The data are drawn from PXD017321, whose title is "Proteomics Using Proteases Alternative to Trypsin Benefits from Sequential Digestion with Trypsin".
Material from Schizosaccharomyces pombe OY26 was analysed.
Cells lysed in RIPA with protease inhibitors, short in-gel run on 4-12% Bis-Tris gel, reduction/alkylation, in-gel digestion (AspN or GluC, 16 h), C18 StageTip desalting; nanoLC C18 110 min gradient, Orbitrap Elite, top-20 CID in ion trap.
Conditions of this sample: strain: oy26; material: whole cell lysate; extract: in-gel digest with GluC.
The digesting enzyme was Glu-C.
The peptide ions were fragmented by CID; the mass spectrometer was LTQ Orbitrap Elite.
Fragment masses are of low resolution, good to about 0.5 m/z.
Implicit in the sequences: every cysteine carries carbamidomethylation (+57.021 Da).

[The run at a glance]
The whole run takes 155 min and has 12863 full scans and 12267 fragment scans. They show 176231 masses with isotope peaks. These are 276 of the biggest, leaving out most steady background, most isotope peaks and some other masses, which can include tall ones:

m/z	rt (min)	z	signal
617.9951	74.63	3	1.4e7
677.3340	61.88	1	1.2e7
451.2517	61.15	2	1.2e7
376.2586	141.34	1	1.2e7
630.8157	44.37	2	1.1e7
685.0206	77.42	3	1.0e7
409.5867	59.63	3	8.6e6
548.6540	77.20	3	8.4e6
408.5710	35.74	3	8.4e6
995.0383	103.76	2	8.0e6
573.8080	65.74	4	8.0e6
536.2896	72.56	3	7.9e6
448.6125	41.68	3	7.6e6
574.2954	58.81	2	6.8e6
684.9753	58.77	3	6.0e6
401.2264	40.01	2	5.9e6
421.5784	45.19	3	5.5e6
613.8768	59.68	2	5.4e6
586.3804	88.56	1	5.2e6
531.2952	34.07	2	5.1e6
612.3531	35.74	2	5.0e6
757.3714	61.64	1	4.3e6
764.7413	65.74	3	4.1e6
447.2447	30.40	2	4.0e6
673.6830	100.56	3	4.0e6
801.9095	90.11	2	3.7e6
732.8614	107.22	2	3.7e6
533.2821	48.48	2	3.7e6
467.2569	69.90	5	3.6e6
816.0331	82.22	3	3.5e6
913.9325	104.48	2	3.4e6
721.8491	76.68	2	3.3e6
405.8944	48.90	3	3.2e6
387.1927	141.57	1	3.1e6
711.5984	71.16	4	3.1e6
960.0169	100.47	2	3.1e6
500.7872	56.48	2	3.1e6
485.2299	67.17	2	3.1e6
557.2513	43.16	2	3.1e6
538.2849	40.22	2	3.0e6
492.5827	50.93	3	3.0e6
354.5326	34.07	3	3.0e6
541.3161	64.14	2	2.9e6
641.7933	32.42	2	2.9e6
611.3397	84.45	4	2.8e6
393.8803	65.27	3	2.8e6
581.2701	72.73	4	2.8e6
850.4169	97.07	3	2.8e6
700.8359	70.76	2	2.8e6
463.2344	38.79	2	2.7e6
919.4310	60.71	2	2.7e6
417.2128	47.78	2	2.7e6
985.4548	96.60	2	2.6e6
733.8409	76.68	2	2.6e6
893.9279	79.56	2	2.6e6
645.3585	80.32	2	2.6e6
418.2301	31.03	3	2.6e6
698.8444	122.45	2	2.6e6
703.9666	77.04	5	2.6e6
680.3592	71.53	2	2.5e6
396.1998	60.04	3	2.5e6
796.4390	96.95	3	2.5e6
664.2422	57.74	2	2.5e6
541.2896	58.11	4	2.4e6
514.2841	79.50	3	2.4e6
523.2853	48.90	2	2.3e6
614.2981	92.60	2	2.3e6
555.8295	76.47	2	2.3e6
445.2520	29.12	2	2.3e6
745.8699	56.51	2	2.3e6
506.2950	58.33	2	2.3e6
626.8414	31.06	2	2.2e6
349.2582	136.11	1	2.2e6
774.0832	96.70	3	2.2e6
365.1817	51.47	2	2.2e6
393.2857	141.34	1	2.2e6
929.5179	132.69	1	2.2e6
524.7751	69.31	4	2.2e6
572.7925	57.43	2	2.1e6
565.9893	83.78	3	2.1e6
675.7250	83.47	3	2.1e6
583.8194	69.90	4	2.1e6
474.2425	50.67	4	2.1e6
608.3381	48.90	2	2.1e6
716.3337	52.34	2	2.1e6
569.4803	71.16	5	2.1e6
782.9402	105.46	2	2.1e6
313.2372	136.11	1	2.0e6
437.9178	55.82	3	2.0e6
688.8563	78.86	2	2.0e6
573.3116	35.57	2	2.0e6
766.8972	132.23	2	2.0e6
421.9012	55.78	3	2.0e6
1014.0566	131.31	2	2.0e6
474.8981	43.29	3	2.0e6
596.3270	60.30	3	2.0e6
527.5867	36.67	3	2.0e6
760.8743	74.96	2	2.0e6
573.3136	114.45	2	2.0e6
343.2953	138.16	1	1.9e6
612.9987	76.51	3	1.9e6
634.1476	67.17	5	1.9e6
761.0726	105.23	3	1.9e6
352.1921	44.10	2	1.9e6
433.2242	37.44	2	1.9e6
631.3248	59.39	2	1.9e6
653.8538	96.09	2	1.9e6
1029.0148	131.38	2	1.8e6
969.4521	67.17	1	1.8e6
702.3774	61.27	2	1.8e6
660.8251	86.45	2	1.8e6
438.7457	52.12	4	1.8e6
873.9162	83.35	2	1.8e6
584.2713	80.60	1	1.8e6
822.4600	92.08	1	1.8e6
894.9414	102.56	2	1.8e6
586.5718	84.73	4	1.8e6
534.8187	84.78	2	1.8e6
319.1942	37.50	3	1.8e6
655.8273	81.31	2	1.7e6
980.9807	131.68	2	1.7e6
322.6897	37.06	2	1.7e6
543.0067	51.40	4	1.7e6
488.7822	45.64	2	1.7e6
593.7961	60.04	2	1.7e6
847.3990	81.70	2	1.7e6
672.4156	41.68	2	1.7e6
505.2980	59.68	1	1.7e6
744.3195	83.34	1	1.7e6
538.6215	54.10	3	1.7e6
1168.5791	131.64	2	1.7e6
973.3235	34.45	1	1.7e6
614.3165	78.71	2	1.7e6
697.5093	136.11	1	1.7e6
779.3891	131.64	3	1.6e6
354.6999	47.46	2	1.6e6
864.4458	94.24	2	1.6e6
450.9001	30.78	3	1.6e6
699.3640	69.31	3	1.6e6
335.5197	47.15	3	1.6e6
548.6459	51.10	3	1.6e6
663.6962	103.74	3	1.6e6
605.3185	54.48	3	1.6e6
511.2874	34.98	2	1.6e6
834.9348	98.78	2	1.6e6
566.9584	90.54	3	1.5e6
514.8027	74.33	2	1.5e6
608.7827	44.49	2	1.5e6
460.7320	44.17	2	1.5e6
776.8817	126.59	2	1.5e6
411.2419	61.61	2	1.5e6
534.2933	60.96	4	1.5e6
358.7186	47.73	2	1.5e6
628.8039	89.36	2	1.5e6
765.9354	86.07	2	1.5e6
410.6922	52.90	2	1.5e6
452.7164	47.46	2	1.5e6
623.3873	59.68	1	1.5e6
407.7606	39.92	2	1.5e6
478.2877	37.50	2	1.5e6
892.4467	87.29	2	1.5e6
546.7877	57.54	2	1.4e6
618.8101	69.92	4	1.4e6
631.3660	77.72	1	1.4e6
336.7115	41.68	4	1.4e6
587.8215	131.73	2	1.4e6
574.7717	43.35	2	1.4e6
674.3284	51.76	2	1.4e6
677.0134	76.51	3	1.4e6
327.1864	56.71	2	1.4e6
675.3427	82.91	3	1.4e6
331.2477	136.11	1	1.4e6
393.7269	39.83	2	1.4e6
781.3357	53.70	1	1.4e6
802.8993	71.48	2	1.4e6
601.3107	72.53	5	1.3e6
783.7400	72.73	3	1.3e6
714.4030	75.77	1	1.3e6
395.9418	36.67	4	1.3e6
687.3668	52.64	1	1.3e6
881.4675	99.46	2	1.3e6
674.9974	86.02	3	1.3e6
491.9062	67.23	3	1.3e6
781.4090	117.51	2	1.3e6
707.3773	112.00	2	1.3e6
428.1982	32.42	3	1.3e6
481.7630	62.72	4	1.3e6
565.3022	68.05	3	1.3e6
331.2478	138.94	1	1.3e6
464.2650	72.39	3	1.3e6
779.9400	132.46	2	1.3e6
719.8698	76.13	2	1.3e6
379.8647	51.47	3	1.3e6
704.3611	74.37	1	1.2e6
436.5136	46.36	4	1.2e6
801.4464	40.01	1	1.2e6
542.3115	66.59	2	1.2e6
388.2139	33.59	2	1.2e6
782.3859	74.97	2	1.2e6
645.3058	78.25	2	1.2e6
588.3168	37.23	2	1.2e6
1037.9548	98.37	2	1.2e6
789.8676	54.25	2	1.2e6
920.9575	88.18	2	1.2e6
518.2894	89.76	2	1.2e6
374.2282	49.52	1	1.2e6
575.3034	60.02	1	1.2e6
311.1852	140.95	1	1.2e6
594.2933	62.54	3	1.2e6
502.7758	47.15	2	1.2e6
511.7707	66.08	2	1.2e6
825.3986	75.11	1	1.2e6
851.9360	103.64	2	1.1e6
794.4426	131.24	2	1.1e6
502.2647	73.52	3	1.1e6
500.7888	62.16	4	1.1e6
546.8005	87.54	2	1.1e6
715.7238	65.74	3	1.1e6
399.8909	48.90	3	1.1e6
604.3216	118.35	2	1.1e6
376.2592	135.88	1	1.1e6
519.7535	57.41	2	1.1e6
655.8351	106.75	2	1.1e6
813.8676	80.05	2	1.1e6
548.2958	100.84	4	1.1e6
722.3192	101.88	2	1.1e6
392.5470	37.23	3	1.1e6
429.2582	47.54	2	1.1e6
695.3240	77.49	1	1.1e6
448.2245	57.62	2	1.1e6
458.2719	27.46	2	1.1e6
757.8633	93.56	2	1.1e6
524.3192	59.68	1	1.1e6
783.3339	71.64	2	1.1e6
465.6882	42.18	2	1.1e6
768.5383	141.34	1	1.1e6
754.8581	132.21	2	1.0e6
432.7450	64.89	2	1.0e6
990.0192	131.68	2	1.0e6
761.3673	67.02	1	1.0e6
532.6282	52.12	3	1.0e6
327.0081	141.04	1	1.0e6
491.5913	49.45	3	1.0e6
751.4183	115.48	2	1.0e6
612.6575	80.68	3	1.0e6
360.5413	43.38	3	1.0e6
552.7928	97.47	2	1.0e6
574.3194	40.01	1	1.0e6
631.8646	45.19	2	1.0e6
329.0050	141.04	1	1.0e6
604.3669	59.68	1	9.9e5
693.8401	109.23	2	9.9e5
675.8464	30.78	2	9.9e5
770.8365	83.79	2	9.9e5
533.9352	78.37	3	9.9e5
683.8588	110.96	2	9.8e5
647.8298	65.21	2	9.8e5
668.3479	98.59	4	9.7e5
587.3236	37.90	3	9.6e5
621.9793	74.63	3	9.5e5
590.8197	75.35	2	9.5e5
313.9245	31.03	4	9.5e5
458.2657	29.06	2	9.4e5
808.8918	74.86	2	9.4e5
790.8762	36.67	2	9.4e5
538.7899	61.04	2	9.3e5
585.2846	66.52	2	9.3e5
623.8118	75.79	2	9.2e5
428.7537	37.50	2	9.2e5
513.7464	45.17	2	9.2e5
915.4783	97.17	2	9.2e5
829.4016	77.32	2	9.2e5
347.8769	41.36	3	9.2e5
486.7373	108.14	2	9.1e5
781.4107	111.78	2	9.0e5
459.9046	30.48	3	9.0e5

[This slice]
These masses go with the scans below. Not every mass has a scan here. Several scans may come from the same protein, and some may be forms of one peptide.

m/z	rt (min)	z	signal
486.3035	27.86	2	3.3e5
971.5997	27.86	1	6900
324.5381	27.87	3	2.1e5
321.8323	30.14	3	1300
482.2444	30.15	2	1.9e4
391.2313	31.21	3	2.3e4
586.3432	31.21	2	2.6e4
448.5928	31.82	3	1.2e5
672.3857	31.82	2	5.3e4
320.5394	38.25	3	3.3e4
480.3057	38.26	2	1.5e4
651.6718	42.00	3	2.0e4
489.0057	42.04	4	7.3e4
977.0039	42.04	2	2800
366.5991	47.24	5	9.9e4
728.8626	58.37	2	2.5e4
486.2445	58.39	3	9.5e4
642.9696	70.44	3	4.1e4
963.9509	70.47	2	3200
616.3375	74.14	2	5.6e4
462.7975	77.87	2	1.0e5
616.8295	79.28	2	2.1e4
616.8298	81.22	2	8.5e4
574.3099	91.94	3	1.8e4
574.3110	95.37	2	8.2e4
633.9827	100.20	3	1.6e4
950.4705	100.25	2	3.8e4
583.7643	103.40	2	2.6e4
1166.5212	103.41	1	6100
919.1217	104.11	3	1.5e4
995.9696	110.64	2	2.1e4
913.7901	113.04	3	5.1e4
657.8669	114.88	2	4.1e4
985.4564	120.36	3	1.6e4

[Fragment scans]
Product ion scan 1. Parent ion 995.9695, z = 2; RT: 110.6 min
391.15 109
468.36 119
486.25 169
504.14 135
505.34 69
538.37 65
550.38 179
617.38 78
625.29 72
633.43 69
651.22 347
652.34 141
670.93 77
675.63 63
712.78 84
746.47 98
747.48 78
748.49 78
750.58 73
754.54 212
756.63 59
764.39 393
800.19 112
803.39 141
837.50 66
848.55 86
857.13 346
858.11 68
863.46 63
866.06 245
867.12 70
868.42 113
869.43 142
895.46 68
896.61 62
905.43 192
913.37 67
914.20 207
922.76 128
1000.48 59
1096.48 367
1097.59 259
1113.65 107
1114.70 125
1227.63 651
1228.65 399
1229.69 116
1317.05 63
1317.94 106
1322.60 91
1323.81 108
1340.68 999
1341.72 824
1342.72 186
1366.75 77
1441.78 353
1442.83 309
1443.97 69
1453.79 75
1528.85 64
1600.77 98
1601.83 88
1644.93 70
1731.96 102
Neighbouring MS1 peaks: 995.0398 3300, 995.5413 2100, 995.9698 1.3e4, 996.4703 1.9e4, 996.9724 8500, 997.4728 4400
Peak labels: 550.38 [y5], 651.22 [y6], 764.39 [y7], 895.46 [y8], 1366.75 [y12], 1453.79 [y13], 1600.77 [y14], 391.15 [b3], 538.37 [b4], 625.29 [b5], 868.42 [b7], 1096.48 [b9], 1227.63 [b10], 1340.68 [b11], 670.93 [b11²⁺], 1441.78 [b12], 1528.85 [b13], 866.06 [b15²⁺], 922.76 [b16²⁺], 633.43 [y6-H2O], 746.47 [y7-H2O], 1322.60 [b11-H2O], 652.34 [y6 iso1], 1097.59 [b9 iso1], 1228.65 [b10 iso1], 1341.72 [b11 iso1], 1442.83 [b12 iso1], 1601.83 [y14 iso1]
Possible identities:
#1 NIYFSKDIDMLTSDSLE (0.99)
From: Mitochondrial acidic protein mam33 (SPBC776.07, O94675)

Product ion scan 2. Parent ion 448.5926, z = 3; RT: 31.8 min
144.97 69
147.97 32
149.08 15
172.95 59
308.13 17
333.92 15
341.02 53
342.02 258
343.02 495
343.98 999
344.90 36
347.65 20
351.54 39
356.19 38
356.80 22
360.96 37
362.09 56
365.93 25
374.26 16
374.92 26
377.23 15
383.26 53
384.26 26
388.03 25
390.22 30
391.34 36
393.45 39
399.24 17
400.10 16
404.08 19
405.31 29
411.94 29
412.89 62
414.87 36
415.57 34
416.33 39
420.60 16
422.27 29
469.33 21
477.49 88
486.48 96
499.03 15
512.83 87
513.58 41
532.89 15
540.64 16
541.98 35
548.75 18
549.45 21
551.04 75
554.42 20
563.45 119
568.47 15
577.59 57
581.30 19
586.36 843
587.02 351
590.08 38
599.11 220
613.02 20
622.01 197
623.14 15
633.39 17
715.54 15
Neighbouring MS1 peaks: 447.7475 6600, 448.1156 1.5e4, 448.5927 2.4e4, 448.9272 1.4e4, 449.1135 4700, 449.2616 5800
Peak labels: 147.97 [y1], 422.27 [y7²⁺], 486.48 [y8²⁺], 551.04 [y9²⁺], 586.36 [y10²⁺], 622.01 [y11²⁺], 172.95 [b2], 343.02 [b9³⁺], 563.45 [b10²⁺], 599.11 [b11²⁺], 477.49 [y8-H2O²⁺]
Possible identities:
#1 TAAEKKQRLVAE (0.99)
From: Large ribosomal subunit protein eL8 (rpl8, O13672)

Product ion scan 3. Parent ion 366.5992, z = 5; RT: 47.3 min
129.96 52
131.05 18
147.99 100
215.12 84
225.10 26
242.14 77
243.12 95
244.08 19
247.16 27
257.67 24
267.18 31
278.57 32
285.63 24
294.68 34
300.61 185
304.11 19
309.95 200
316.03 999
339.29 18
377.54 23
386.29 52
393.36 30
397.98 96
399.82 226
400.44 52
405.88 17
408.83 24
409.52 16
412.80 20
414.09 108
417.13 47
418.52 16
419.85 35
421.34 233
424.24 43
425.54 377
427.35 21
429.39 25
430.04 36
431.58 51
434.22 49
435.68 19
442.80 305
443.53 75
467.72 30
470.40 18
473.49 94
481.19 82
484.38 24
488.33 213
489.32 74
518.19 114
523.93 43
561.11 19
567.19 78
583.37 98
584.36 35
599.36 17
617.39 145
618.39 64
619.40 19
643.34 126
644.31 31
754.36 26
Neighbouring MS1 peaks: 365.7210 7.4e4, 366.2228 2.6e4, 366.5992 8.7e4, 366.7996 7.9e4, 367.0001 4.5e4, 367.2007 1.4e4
Peak labels: none made
Possible identities: no peptide assigned

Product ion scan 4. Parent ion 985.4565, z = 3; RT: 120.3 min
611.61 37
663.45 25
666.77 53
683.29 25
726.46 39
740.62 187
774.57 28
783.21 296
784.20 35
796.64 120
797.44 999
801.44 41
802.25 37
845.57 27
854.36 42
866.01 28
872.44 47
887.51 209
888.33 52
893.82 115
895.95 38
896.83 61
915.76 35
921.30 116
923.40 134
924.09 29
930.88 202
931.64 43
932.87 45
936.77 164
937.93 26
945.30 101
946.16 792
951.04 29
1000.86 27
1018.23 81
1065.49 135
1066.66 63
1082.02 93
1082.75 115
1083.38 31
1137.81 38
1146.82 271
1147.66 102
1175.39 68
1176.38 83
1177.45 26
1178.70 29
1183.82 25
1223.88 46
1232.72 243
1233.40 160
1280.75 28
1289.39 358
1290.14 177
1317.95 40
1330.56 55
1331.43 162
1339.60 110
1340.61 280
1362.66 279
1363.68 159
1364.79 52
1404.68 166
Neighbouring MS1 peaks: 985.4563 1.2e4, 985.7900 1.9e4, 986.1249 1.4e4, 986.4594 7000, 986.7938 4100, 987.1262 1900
Peak labels: 663.45 [y6], 921.30 [y8], 1065.49 [y10], 1362.66 [y13], 801.44 [b7], 1176.38 [b10], 740.62 [b12²⁺], 845.57 [b14²⁺], 895.95 [b15²⁺], 1082.02 [b19²⁺], 1146.82 [b20²⁺], 1175.39 [b21²⁺], 1232.72 [b22²⁺], 1289.39 [b23²⁺], 1339.60 [b24²⁺], 893.82 [b24³⁺], 936.77 [b25³⁺ or b16-H2O²⁺], 1066.66 [y10 iso1], 1177.45 [b10 iso1]
Possible identities:
#1 IDDADRDLFDRFLPTVSGEEGDLTEE (0.99)
From: Uncharacterized protein C13G1.09 (SPBC13G1.09, O60071)

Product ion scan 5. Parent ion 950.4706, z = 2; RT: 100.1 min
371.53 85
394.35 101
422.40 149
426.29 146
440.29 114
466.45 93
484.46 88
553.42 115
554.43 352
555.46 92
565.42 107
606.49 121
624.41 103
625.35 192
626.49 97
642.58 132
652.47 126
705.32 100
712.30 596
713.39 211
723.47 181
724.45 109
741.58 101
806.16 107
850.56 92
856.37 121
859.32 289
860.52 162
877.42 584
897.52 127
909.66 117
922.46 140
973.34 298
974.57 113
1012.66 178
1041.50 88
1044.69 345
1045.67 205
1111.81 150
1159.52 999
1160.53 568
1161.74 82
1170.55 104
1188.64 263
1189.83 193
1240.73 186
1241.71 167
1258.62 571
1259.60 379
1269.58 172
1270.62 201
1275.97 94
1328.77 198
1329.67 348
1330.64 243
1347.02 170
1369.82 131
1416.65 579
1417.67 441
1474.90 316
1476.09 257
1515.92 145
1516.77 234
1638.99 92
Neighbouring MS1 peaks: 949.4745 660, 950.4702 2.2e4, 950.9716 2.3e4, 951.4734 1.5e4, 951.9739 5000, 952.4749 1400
Peak labels: 426.29 [y3], 554.43 [y4], 625.35 [y5], 712.30 [y6], 859.32 [y7], 973.34 [y8], 1044.69 [y9], 1159.52 [y10], 1258.62 [y11], 1329.67 [y12], 1416.65 [y13], 484.46 [b5], 741.58 [b8], 856.37 [b9], 1041.50 [b11], 1188.64 [b12], 1474.90 [b15], 553.42 [b6-H2O], 624.41 [b7-H2O], 723.47 [b8-H2O], 1328.77 [b14-H2O], 555.46 [y4 iso1], 626.49 [y5 iso1], 713.39 [y6 iso1], 724.45 [b8-H2O iso1], 1045.67 [y9 iso1], 1160.53 [y10 iso1], 1189.83 [b12 iso1], 1259.60 [y11 iso1], 1330.64 [y12 iso1], 1417.67 [y13 iso1], 1476.09 [b15 iso1]
Possible identities:
#1 LASIVSAVDANFSAKYDE (0.99)
From: Large ribosomal subunit protein eL8 (rpl8, O13672)

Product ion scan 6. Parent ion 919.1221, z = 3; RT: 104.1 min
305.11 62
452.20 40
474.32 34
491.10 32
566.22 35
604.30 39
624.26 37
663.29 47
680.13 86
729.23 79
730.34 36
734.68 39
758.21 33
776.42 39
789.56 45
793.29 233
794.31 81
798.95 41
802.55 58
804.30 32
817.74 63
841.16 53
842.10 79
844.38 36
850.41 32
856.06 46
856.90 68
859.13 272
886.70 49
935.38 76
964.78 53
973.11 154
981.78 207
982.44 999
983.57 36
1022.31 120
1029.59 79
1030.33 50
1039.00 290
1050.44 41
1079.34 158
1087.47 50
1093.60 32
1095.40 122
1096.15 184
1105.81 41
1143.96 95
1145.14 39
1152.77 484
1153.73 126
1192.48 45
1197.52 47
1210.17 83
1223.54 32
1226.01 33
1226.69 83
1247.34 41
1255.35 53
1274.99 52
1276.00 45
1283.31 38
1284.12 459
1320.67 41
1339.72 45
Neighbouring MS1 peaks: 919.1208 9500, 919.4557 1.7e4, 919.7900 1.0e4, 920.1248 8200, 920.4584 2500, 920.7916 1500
Peak labels: 935.38 [y8], 1050.44 [y9], 1339.72 [y12], 982.44 [y18²⁺], 1039.00 [y19²⁺], 1095.40 [y20²⁺], 1152.77 [y21²⁺], 1226.01 [y22²⁺], 1284.12 [y23²⁺], 305.11 [b2], 452.20 [b3], 566.22 [b4], 680.13 [b5], 793.29 [b6], 1255.35 [b22²⁺], 604.30 [y5-H2O], 973.11 [y18-H2O²⁺], 1143.96 [y21-H2O²⁺ or y21-NH3²⁺], 794.31 [b6 iso1]
Possible identities:
#1 (ac)-M(ox)DFNNIPLATIKSSDDKGKDFIVE (0.99)
From: Myo-inositol transporter 2 (itr2, P87110)

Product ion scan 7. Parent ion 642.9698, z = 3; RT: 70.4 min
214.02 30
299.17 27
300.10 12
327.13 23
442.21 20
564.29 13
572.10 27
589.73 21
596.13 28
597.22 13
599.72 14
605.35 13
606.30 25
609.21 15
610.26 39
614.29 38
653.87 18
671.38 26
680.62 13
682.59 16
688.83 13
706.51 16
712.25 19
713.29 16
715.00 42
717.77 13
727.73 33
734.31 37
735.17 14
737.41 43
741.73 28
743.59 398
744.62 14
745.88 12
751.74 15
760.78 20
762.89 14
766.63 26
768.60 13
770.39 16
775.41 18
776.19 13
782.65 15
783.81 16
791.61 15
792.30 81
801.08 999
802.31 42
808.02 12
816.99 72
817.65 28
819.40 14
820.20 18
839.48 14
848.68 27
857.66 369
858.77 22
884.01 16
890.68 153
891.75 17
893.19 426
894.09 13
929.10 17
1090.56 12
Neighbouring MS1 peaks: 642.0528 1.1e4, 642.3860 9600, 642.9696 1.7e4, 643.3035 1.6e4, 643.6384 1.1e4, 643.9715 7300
Peak labels: 614.29 [y10²⁺], 671.38 [y11²⁺], 715.00 [y12²⁺], 743.59 [y13²⁺], 801.08 [y14²⁺], 857.66 [y15²⁺], 572.10 [y15³⁺], 893.19 [y16²⁺], 214.02 [b3], 327.13 [b4], 442.21 [b5], 816.99 [b16²⁺], 890.68 [b17²⁺], 734.31 [y13-H2O²⁺], 299.17 [a4], 792.30 [y14-NH3²⁺ or y14-H2O²⁺]
Possible identities:
#1 AAALDGSNPDHARQDLFE (0.99)
From: Catalase (cta1, P55306)

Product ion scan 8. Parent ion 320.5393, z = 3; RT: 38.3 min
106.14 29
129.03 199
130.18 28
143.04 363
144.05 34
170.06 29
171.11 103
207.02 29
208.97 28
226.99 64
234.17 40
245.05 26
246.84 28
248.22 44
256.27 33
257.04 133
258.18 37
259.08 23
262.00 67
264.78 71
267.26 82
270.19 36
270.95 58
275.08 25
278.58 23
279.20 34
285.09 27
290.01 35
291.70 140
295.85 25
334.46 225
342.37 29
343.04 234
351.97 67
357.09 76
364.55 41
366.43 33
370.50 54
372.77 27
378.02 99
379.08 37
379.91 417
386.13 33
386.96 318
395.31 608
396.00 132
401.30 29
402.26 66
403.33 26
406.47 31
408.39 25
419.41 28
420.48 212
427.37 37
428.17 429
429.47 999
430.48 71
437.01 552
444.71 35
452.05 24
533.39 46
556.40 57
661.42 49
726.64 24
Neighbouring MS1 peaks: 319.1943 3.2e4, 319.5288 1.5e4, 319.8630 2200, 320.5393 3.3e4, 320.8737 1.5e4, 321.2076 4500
Peak labels: 106.14 [y1], 234.17 [y2], 420.48 [y3], 533.39 [y4], 267.26 [y4²⁺], 661.42 [y5], 395.31 [y6²⁺], 171.11 [b2], 427.37 [b4], 428.17 [b7²⁺], 143.04 [a2]
Possible identities:
#1 GIKKLWKS (0.99)
From: Succinate dehydrogenase [ubiquinone] cytochrome b small subunit, mitochondrial (sdh4, Q9P7X0)

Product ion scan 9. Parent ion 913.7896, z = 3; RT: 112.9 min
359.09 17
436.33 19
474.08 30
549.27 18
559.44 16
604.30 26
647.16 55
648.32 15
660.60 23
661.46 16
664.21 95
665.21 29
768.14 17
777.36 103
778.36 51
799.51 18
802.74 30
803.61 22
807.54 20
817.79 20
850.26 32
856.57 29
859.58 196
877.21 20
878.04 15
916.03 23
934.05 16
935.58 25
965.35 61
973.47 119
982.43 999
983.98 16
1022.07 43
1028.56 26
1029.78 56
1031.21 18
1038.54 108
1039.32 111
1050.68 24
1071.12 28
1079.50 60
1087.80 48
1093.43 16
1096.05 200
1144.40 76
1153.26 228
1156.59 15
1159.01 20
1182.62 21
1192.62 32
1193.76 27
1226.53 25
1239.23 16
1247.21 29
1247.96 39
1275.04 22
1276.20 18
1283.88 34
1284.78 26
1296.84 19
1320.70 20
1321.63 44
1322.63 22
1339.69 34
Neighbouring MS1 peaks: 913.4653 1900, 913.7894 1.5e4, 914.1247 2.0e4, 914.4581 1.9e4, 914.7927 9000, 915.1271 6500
Compared with scan 6, this peptide measures about 16.00 Da lighter. Recurring here: that scan's y8, y12, y18²⁺, y19²⁺ and y23²⁺. Shifted by that mass, divided by the ion's charge: scan 6's b5 to 664.21, b6 to 777.36, b22²⁺ to 1247.21.
Peak labels: 807.54 [y7], 935.58 [y8], 1339.69 [y12], 982.43 [y18²⁺], 1038.54 [y19²⁺], 1096.05 [y20²⁺], 1283.88 [y23²⁺], 664.21 [b5], 777.36 [b6], 1247.21 [b22²⁺], 604.30 [y5-H2O], 1321.63 [y12-H2O], 647.16 [b5-NH3], 973.47 [y18-H2O²⁺ or y18-NH3²⁺], 648.32 [b5-NH3 iso1], 665.21 [b5 iso1], 778.36 [b6 iso1], 1322.63 [y12-H2O iso1]
Possible identities:
#1 (ac)-MDFNNIPLATIKSSDDKGKDFIVE (0.99)
From: Myo-inositol transporter 2 (itr2, P87110)

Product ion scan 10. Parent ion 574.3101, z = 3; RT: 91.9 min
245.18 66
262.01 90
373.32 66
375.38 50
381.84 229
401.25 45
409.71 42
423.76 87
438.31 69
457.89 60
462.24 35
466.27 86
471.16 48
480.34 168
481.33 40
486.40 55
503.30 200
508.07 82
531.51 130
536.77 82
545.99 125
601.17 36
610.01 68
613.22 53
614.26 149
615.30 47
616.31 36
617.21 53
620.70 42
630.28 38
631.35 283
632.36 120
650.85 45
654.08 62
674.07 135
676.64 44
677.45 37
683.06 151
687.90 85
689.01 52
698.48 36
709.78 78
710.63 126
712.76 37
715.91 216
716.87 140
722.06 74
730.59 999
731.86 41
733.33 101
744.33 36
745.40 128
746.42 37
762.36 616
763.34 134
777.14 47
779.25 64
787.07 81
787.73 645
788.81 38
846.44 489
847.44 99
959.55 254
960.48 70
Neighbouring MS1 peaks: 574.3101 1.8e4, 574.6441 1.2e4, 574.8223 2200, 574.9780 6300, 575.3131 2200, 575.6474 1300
Peak labels: 262.01 [y2], 503.30 [y4], 631.35 [y5], 762.36 [y6], 381.84 [y6²⁺], 438.31 [y7²⁺], 733.33 [b7], 846.44 [b8], 423.76 [b8²⁺], 959.55 [b9], 480.34 [b9²⁺], 545.99 [b10²⁺], 610.01 [b11²⁺], 674.07 [b12²⁺], 730.59 [b13²⁺], 787.73 [b14²⁺], 614.26 [y5-NH3], 744.33 [y6-H2O], 745.40 [y6-NH3], 536.77 [b10-H2O²⁺], 615.30 [y5-NH3 iso1], 632.36 [y5 iso1], 763.34 [y6 iso1], 847.44 [b8 iso1], 960.48 [b9 iso1]
Possible identities:
#1 KTTSLSDLIMQKINE (0.99)
From: Uncharacterized protein C13G1.09 (SPBC13G1.09, O60071)

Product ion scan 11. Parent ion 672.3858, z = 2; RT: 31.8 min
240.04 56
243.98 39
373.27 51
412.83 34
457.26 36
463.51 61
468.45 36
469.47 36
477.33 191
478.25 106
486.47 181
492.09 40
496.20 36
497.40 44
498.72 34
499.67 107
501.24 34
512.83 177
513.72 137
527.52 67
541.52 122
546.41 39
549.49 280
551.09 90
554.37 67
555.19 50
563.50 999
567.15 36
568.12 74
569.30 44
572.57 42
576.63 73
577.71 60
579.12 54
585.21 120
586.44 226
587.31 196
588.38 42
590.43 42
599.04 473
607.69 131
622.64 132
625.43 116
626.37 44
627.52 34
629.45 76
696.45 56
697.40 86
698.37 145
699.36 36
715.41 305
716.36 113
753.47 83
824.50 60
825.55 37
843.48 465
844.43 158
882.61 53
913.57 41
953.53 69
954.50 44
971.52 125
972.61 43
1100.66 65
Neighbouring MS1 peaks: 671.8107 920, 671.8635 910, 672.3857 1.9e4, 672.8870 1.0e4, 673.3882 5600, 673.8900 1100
The same neutral mass as scan 2, in a different charge state and at about the same time. The peaks in common include that scan's b10²⁺, b11²⁺, y8²⁺, y9²⁺ and y10²⁺.
Peak labels: 715.41 [y6], 843.48 [y7], 971.52 [y8], 486.47 [y8²⁺], 1100.66 [y9], 551.09 [y9²⁺], 586.44 [y10²⁺], 243.98 [b3], 373.27 [b4], 501.24 [b5], 629.45 [b6], 913.57 [b8], 563.50 [b10²⁺], 599.04 [b11²⁺], 697.40 [y6-H2O], 698.37 [y6-NH3], 953.53 [y8-H2O], 477.33 [y8-H2O²⁺], 699.36 [y6-NH3 iso1], 716.36 [y6 iso1], 844.43 [y7 iso1], 972.61 [y8 iso1]
Possible identities:
#1 TAAEKKQRLVAE (0.99)
From: Large ribosomal subunit protein eL8 (rpl8, O13672)

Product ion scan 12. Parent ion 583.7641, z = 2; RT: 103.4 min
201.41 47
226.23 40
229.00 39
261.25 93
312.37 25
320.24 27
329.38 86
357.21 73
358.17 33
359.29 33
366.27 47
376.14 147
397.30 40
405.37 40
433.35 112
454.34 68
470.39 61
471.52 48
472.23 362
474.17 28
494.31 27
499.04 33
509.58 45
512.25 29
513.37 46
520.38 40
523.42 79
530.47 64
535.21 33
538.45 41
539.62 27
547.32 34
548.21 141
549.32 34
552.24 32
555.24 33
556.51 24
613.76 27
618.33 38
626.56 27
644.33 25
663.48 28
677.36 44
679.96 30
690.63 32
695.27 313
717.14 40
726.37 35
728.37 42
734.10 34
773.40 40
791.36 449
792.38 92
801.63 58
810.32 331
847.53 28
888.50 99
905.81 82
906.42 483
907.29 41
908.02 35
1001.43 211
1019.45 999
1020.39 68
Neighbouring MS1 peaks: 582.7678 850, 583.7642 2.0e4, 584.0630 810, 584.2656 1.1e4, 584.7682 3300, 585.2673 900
Peak labels: 261.25 [y2], 376.14 [y3], 695.27 [y6], 810.32 [y7], 357.21 [b4], 472.23 [b5], 644.33 [b7], 791.36 [b8], 906.42 [b9], 1019.45 [b10], 677.36 [y6-H2O], 773.40 [b8-H2O], 888.50 [b9-H2O], 1001.43 [b10-H2O], 792.38 [b8 iso1], 907.29 [b9 iso1], 1020.39 [b10 iso1]
Possible identities:
#1 ATALDDGFDIE (0.99)
From: Mitochondrial acidic protein mam33 (SPBC776.07, O94675)

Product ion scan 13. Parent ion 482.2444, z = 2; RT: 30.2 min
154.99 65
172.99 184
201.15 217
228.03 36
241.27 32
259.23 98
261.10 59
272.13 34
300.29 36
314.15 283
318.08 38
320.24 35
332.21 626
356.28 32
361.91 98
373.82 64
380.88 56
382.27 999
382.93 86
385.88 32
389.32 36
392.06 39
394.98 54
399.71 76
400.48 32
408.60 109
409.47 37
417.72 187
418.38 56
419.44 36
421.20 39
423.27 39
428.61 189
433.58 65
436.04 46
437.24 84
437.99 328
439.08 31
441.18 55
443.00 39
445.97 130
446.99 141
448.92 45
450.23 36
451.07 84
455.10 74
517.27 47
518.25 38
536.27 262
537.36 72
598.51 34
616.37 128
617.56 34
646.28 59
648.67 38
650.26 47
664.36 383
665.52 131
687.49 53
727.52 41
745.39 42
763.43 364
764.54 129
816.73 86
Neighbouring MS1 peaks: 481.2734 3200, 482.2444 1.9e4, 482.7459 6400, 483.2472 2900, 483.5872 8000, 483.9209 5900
Peak labels: 536.27 [y4], 664.36 [y5], 763.43 [y6], 382.27 [y6²⁺], 446.99 [y7²⁺], 201.15 [b2], 300.29 [b3], 687.49 [b6], 259.23 [y2-H2O], 745.39 [y6-H2O], 437.99 [y7-H2O²⁺], 272.13 [a3], 537.36 [y4 iso1], 665.52 [y5 iso1], 764.54 [y6 iso1]
Possible identities:
#1 AEVKKMEE (0.99)
From: Catalase (cta1, P55306)

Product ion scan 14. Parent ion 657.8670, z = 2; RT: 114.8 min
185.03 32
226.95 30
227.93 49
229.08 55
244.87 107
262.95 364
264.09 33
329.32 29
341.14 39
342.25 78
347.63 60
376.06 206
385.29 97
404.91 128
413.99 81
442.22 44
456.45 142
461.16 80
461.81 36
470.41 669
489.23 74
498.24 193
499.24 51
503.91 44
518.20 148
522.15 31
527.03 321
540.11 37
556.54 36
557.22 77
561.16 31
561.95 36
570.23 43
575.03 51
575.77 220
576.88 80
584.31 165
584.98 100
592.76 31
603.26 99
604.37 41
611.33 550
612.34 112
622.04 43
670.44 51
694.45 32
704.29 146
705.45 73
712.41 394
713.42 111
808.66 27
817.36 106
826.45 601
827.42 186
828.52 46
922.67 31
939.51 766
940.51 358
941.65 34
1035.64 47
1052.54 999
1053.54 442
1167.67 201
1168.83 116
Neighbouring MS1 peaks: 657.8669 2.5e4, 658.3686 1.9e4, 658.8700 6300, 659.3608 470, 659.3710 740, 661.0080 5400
Peak labels: 262.95 [y2], 376.06 [y3], 489.23 [y4], 603.26 [y5], 704.29 [y6], 817.36 [y7], 385.29 [b3], 498.24 [b4], 611.33 [b5], 712.41 [b6], 826.45 [b7], 939.51 [b8], 470.41 [b8²⁺], 1052.54 [b9], 527.03 [b9²⁺], 1167.67 [b10], 584.31 [b10²⁺], 694.45 [b6-H2O], 1035.64 [b9-NH3], 499.24 [b4 iso1], 604.37 [y5 iso1], 612.34 [b5 iso1], 705.45 [y6 iso1], 713.42 [b6 iso1], 827.42 [b7 iso1], 940.51 [b8 iso1], 1053.54 [b9 iso1], 1168.83 [b10 iso1]
Possible identities:
#1 RLDILTNLLDE (0.99)
From: Glucosidase 2 subunit beta (gtb1, Q9USH8)

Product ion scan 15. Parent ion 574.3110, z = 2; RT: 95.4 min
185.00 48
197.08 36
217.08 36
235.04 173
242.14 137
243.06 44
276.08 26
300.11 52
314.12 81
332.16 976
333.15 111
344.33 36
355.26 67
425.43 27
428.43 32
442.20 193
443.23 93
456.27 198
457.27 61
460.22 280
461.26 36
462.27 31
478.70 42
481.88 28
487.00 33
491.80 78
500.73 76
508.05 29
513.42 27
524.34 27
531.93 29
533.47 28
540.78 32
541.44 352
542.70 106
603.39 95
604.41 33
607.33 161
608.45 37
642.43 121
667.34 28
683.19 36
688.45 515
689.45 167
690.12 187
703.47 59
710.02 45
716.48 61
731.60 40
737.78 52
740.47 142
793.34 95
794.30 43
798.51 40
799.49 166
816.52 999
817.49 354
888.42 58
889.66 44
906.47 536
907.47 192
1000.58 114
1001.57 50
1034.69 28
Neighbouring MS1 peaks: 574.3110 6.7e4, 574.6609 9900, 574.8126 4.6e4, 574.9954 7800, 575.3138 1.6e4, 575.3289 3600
Peak labels: 235.04 [y2], 332.16 [y3], 460.22 [y4], 607.33 [y5], 793.34 [y6], 906.47 [y7], 1034.69 [y8], 242.14 [b2], 355.26 [b3], 541.44 [b4], 688.45 [b5], 816.52 [b6], 1000.58 [b8], 217.08 [y2-H2O], 314.12 [y3-H2O], 442.20 [y4-H2O], 888.42 [y7-H2O], 524.34 [b4-NH3], 798.51 [b6-H2O], 799.49 [b6-NH3], 513.42 [a4], 461.26 [y4 iso1], 608.45 [y5 iso1], 689.45 [b5 iso1], 794.30 [y6 iso1], 817.49 [b6 iso1], 907.47 [y7 iso1], 1001.57 [b8 iso1]
Possible identities:
#1 IKLWFQPSE (0.99)
From: Nucleoside diphosphate kinase (ndk1, P49740)

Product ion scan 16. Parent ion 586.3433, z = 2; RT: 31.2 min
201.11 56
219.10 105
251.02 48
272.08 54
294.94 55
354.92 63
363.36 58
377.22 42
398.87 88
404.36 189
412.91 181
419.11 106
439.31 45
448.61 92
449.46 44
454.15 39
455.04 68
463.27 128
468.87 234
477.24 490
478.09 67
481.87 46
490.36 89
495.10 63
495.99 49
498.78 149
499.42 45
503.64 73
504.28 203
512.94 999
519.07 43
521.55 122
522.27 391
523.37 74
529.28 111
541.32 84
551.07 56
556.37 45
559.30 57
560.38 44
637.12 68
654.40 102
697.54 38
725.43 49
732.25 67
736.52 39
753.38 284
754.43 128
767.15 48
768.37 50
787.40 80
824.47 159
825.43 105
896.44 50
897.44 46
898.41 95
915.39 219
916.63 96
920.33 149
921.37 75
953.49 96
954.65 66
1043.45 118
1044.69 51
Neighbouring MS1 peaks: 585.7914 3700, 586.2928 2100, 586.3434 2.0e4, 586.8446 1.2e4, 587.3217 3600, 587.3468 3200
Peak labels: 219.10 [y2], 419.11 [y4], 787.40 [y7], 915.39 [y8], 1043.45 [y9], 522.27 [y9²⁺], 541.32 [b4], 654.40 [b5], 753.38 [b6], 824.47 [b7], 412.91 [b7²⁺], 953.49 [b8], 477.24 [b8²⁺], 512.94 [b9²⁺], 898.41 [y8-NH3], 725.43 [a6], 754.43 [b6 iso1], 825.43 [b7 iso1], 954.65 [b8 iso1]
Possible identities:
#1 KKQRLVAEAE (0.99)
From: Large ribosomal subunit protein eL8 (rpl8, O13672)

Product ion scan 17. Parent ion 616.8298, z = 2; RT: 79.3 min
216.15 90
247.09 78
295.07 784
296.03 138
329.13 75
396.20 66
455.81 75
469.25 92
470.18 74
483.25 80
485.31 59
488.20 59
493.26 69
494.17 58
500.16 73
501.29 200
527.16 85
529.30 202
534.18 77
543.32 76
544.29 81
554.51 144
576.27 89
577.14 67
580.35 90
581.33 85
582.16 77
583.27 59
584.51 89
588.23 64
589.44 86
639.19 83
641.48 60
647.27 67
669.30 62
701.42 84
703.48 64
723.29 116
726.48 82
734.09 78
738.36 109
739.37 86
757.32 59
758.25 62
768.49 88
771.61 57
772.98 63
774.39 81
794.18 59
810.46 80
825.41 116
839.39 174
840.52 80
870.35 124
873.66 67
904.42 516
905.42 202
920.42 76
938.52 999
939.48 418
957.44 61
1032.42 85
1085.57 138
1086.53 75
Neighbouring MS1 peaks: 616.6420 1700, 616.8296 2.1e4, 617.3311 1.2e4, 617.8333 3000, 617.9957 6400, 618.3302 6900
Peak labels: 295.07 [y2], 904.42 [y9], 1032.42 [y10], 329.13 [b3], 483.25 [b5], 726.48 [b8], 839.39 [b9], 938.52 [b10], 1085.57 [b11], 580.35 [b6-H2O], 920.42 [b10-H2O], 840.52 [b9 iso1], 905.42 [y9 iso1], 939.48 [b10 iso1], 1086.53 [b11 iso1]
Possible identities:
#1 ISKPGN(deam)GALVFE (0.95)
From: Mitochondrial acidic protein mam33 (SPBC776.07, O94675)

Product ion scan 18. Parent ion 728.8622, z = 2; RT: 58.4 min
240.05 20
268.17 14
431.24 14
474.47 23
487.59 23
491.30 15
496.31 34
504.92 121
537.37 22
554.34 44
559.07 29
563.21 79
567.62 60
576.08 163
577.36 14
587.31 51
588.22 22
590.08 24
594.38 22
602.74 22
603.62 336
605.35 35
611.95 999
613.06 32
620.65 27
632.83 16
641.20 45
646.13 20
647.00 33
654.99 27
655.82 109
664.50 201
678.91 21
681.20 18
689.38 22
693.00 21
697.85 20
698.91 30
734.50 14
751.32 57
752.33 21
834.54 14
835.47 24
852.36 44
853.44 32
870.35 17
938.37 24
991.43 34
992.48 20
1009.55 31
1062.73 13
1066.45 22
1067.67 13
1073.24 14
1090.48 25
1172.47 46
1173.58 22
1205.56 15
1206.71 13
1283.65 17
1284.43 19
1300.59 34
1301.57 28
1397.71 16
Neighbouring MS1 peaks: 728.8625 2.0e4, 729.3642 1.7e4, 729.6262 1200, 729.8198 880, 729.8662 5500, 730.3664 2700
Peak labels: 605.35 [y5], 1009.55 [y9], 1172.47 [y10], 1300.59 [y11], 751.32 [b6], 852.36 [b7], 611.95 [b10²⁺], 655.82 [b11²⁺], 689.38 [y6-NH3], 1090.48 [b9-NH3], 576.08 [a5], 504.92 [b8²⁺ or b4], 752.33 [b6 iso1], 1173.58 [y10 iso1], 1301.57 [y11 iso1]
Possible identities:
#1 RQYGVFTRVDSE (0.99)
From: Catalase (cta1, P55306)

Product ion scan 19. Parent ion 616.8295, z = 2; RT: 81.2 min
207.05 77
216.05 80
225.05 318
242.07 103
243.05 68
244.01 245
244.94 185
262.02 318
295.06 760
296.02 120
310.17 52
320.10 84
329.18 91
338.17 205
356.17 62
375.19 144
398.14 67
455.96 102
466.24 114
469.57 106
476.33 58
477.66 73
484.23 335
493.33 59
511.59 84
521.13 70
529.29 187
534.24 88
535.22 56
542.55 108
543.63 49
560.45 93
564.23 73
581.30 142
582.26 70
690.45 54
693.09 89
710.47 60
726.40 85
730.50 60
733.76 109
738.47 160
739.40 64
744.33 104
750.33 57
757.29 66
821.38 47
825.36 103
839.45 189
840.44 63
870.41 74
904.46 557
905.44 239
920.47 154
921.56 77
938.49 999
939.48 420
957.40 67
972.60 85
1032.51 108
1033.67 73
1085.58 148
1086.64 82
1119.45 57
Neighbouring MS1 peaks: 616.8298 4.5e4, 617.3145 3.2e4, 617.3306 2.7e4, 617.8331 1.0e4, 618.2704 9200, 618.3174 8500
The same precursor as scan 17, but 2 min later. The peaks in common include scan 17's b3, b8, b9, b10, b11, y2, y9 and y10.
Peak labels: 295.06 [y2], 750.33 [y7], 904.46 [y9], 1032.51 [y10], 1119.45 [y11], 560.45 [y11²⁺], 329.18 [b3], 726.40 [b8], 839.45 [b9], 938.49 [b10], 1085.58 [b11], 466.24 [b5-NH3], 581.30 [b6-NH3], 821.38 [b9-H2O], 920.47 [b10-H2O], 582.26 [b6-NH3 iso1], 840.44 [b9 iso1], 905.44 [y9 iso1], 939.48 [b10 iso1], 1033.67 [y10 iso1], 1086.64 [b11 iso1]
Possible identities:
#1 ISKPGN(deam)GALVFE (0.90)
From: Mitochondrial acidic protein mam33 (SPBC776.07, O94675)

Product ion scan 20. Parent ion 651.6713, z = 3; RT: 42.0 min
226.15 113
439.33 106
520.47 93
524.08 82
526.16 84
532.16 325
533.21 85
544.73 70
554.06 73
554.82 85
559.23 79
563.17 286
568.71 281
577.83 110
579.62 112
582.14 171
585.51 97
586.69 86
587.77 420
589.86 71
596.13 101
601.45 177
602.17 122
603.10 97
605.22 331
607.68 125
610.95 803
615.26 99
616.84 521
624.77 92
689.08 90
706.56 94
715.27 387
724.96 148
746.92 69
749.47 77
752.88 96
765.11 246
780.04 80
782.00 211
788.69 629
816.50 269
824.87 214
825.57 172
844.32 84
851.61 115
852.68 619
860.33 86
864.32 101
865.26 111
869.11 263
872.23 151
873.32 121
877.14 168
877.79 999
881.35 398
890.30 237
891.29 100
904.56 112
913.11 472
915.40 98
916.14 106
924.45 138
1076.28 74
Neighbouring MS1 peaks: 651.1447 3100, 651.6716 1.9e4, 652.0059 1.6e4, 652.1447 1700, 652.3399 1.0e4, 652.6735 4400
Peak labels: 890.30 [y8], 1076.28 [y10], 765.11 [y14²⁺], 877.79 [y16²⁺], 585.51 [y16³⁺], 913.11 [y17²⁺], 749.47 [b7], 439.33 [b8²⁺], 532.16 [b10²⁺], 715.27 [b13²⁺], 788.69 [b14²⁺], 526.16 [b14³⁺], 852.68 [b15²⁺], 881.35 [b16²⁺], 587.77 [b16³⁺], 924.45 [b17²⁺], 616.84 [b17³⁺], 891.29 [y8 iso1]
Possible identities:
#1 KAPKPINKGEPHMFQGSS (0.99)
From: Catalase (cta1, P55306)

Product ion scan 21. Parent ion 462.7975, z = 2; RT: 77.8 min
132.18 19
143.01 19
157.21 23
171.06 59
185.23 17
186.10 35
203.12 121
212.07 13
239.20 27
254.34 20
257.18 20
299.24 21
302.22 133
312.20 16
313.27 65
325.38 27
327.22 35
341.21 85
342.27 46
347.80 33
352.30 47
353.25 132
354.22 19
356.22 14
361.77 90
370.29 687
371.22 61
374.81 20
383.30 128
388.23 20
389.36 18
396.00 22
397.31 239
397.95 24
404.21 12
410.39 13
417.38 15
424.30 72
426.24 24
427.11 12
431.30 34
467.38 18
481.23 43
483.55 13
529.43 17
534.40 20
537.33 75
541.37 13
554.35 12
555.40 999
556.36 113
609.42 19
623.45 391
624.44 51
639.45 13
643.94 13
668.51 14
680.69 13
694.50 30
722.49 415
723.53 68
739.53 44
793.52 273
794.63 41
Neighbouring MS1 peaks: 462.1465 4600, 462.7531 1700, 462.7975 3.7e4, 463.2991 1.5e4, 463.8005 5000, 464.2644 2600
Peak labels: none made
Possible identities: unknown

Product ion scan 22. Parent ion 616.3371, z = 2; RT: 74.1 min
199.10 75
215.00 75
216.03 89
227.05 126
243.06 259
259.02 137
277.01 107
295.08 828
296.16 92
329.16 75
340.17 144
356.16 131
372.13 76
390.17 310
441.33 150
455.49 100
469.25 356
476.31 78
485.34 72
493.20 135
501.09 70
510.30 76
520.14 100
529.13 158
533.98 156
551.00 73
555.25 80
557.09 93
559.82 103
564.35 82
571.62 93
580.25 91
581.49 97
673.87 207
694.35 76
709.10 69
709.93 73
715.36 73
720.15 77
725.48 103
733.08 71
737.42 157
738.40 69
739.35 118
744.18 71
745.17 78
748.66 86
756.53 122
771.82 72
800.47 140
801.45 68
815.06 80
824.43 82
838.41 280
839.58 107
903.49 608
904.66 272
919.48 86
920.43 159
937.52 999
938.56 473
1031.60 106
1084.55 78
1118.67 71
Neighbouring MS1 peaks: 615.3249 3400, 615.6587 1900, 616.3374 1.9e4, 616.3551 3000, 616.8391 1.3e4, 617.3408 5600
Peak labels: 295.08 [y2], 903.49 [y9], 1031.60 [y10], 1118.67 [y11], 559.82 [y11²⁺], 329.16 [b3], 725.48 [b8], 838.41 [b9], 937.52 [b10], 469.25 [b10²⁺], 1084.55 [b11], 277.01 [y2-H2O], 580.25 [b6-NH3], 919.48 [b10-H2O], 920.43 [b10-NH3], 839.58 [b9 iso1], 904.66 [y9 iso1], 938.56 [b10 iso1]
Possible identities:
#1 ISKPGNGALVFE (0.98)
From: Mitochondrial acidic protein mam33 (SPBC776.07, O94675)

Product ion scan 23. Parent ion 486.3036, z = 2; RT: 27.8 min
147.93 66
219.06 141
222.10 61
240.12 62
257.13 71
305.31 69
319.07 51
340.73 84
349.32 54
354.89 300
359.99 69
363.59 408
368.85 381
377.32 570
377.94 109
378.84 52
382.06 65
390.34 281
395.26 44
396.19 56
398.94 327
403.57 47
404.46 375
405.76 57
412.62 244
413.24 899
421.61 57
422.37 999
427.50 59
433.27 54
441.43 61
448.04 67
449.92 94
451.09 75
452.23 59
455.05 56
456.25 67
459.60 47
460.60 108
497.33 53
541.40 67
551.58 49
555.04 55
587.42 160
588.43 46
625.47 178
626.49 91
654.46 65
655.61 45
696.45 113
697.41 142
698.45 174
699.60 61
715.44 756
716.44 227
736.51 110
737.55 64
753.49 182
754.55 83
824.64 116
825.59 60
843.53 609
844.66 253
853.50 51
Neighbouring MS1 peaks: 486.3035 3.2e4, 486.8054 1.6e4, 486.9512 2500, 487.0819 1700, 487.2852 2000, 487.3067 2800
Relative to scan 16, this peptide measures about 200.08 Da lighter. Recurring here: that scan's b4, b5, b6, b7 and y2. Moved by the same mass, divided by the ion's charge: scan 16's b8²⁺ to 377.32 (b6²⁺ here), y7 to 587.42 (y5 here), y8 to 715.44 (y6 here), y9 to 843.53 (y7 here), y9²⁺ to 422.37 (y7²⁺ here).
Peak labels: 219.06 [y2], 587.42 [y5], 715.44 [y6], 843.53 [y7], 422.37 [y7²⁺], 257.13 [b2], 541.40 [b4], 654.46 [b5], 753.49 [b6], 377.32 [b6²⁺], 824.64 [b7], 697.41 [y6-H2O], 698.45 [y6-NH3], 240.12 [b2-NH3], 736.51 [b6-NH3], 588.43 [y5 iso1], 699.60 [y6-NH3 iso1], 716.44 [y6 iso1], 737.55 [b6-NH3 iso1], 754.55 [b6 iso1], 844.66 [y7 iso1]
Possible identities:
#1 KKQRLVAE (0.99)
From: Large ribosomal subunit protein eL8 (rpl8, O13672)

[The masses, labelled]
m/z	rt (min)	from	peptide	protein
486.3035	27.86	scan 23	KKQRLVAE	rpl8
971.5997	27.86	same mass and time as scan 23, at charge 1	KKQRLVAE	rpl8
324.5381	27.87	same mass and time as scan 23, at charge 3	KKQRLVAE	rpl8
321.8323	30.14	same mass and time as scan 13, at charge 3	AEVKKMEE	cta1
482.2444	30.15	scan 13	AEVKKMEE	cta1
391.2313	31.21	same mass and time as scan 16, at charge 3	KKQRLVAEAE	rpl8
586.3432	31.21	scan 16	KKQRLVAEAE	rpl8
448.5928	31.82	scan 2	TAAEKKQRLVAE	rpl8
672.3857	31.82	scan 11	TAAEKKQRLVAE	rpl8
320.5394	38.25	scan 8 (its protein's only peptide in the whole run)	GIKKLWKS	sdh4 (rests on one peptide)
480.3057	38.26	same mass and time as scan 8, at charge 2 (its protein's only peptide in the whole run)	GIKKLWKS	sdh4 (rests on one peptide)
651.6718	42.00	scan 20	KAPKPINKGEPHMFQGSS	cta1
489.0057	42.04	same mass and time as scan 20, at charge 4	KAPKPINKGEPHMFQGSS	cta1
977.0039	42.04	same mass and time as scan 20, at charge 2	KAPKPINKGEPHMFQGSS	cta1
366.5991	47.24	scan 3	unassigned	-
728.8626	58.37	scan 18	RQYGVFTRVDSE	cta1
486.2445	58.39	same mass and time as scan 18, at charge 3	RQYGVFTRVDSE	cta1
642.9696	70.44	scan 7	AAALDGSNPDHARQDLFE	cta1
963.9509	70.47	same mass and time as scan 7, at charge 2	AAALDGSNPDHARQDLFE	cta1
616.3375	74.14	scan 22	ISKPGNGALVFE	SPBC776.07
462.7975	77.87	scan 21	unassigned	-
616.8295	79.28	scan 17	ISKPGN(deam)GALVFE	SPBC776.07
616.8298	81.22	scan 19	ISKPGN(deam)GALVFE	SPBC776.07
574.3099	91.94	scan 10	KTTSLSDLIMQKINE	SPBC13G1.09
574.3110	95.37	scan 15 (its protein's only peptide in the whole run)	IKLWFQPSE	ndk1 (rests on one peptide)
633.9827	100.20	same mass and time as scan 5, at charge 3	LASIVSAVDANFSAKYDE	rpl8
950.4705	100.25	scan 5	LASIVSAVDANFSAKYDE	rpl8
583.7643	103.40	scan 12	ATALDDGFDIE	SPBC776.07
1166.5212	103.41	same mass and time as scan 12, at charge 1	ATALDDGFDIE	SPBC776.07
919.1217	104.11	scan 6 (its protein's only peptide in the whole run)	(ac)-M(ox)DFNNIPLATIKSSDDKGKDFIVE	itr2 (rests on one peptide)
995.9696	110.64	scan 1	NIYFSKDIDMLTSDSLE	SPBC776.07
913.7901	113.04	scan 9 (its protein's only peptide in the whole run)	(ac)-MDFNNIPLATIKSSDDKGKDFIVE	itr2 (rests on one peptide)
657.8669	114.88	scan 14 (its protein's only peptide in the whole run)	RLDILTNLLDE	gtb1 (rests on one peptide)
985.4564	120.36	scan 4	IDDADRDLFDRFLPTVSGEEGDLTEE	SPBC13G1.09

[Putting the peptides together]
- Scans 1, 12, 17, 19 and 22: 3 peptides of Mitochondrial acidic protein mam33 (SPBC776.07, O94675). These scans cover residues 164-203 of its 269 residues.
- Scans 2, 5, 11, 16 and 23: 4 peptides of Large ribosomal subunit protein eL8 (rpl8, O13672). These scans cover residues 101-114 and 211-228 of its 259 residues.
- Scans 4 and 10: 2 peptides of Uncharacterized protein C13G1.09 (SPBC13G1.09, O60071). These scans cover residues 127-167 of its 449 residues.
- Scans 7, 13, 18 and 20: 4 peptides of Catalase (cta1, P55306). These scans cover residues 236-253, 465-476 and 487-512 of its 512 residues.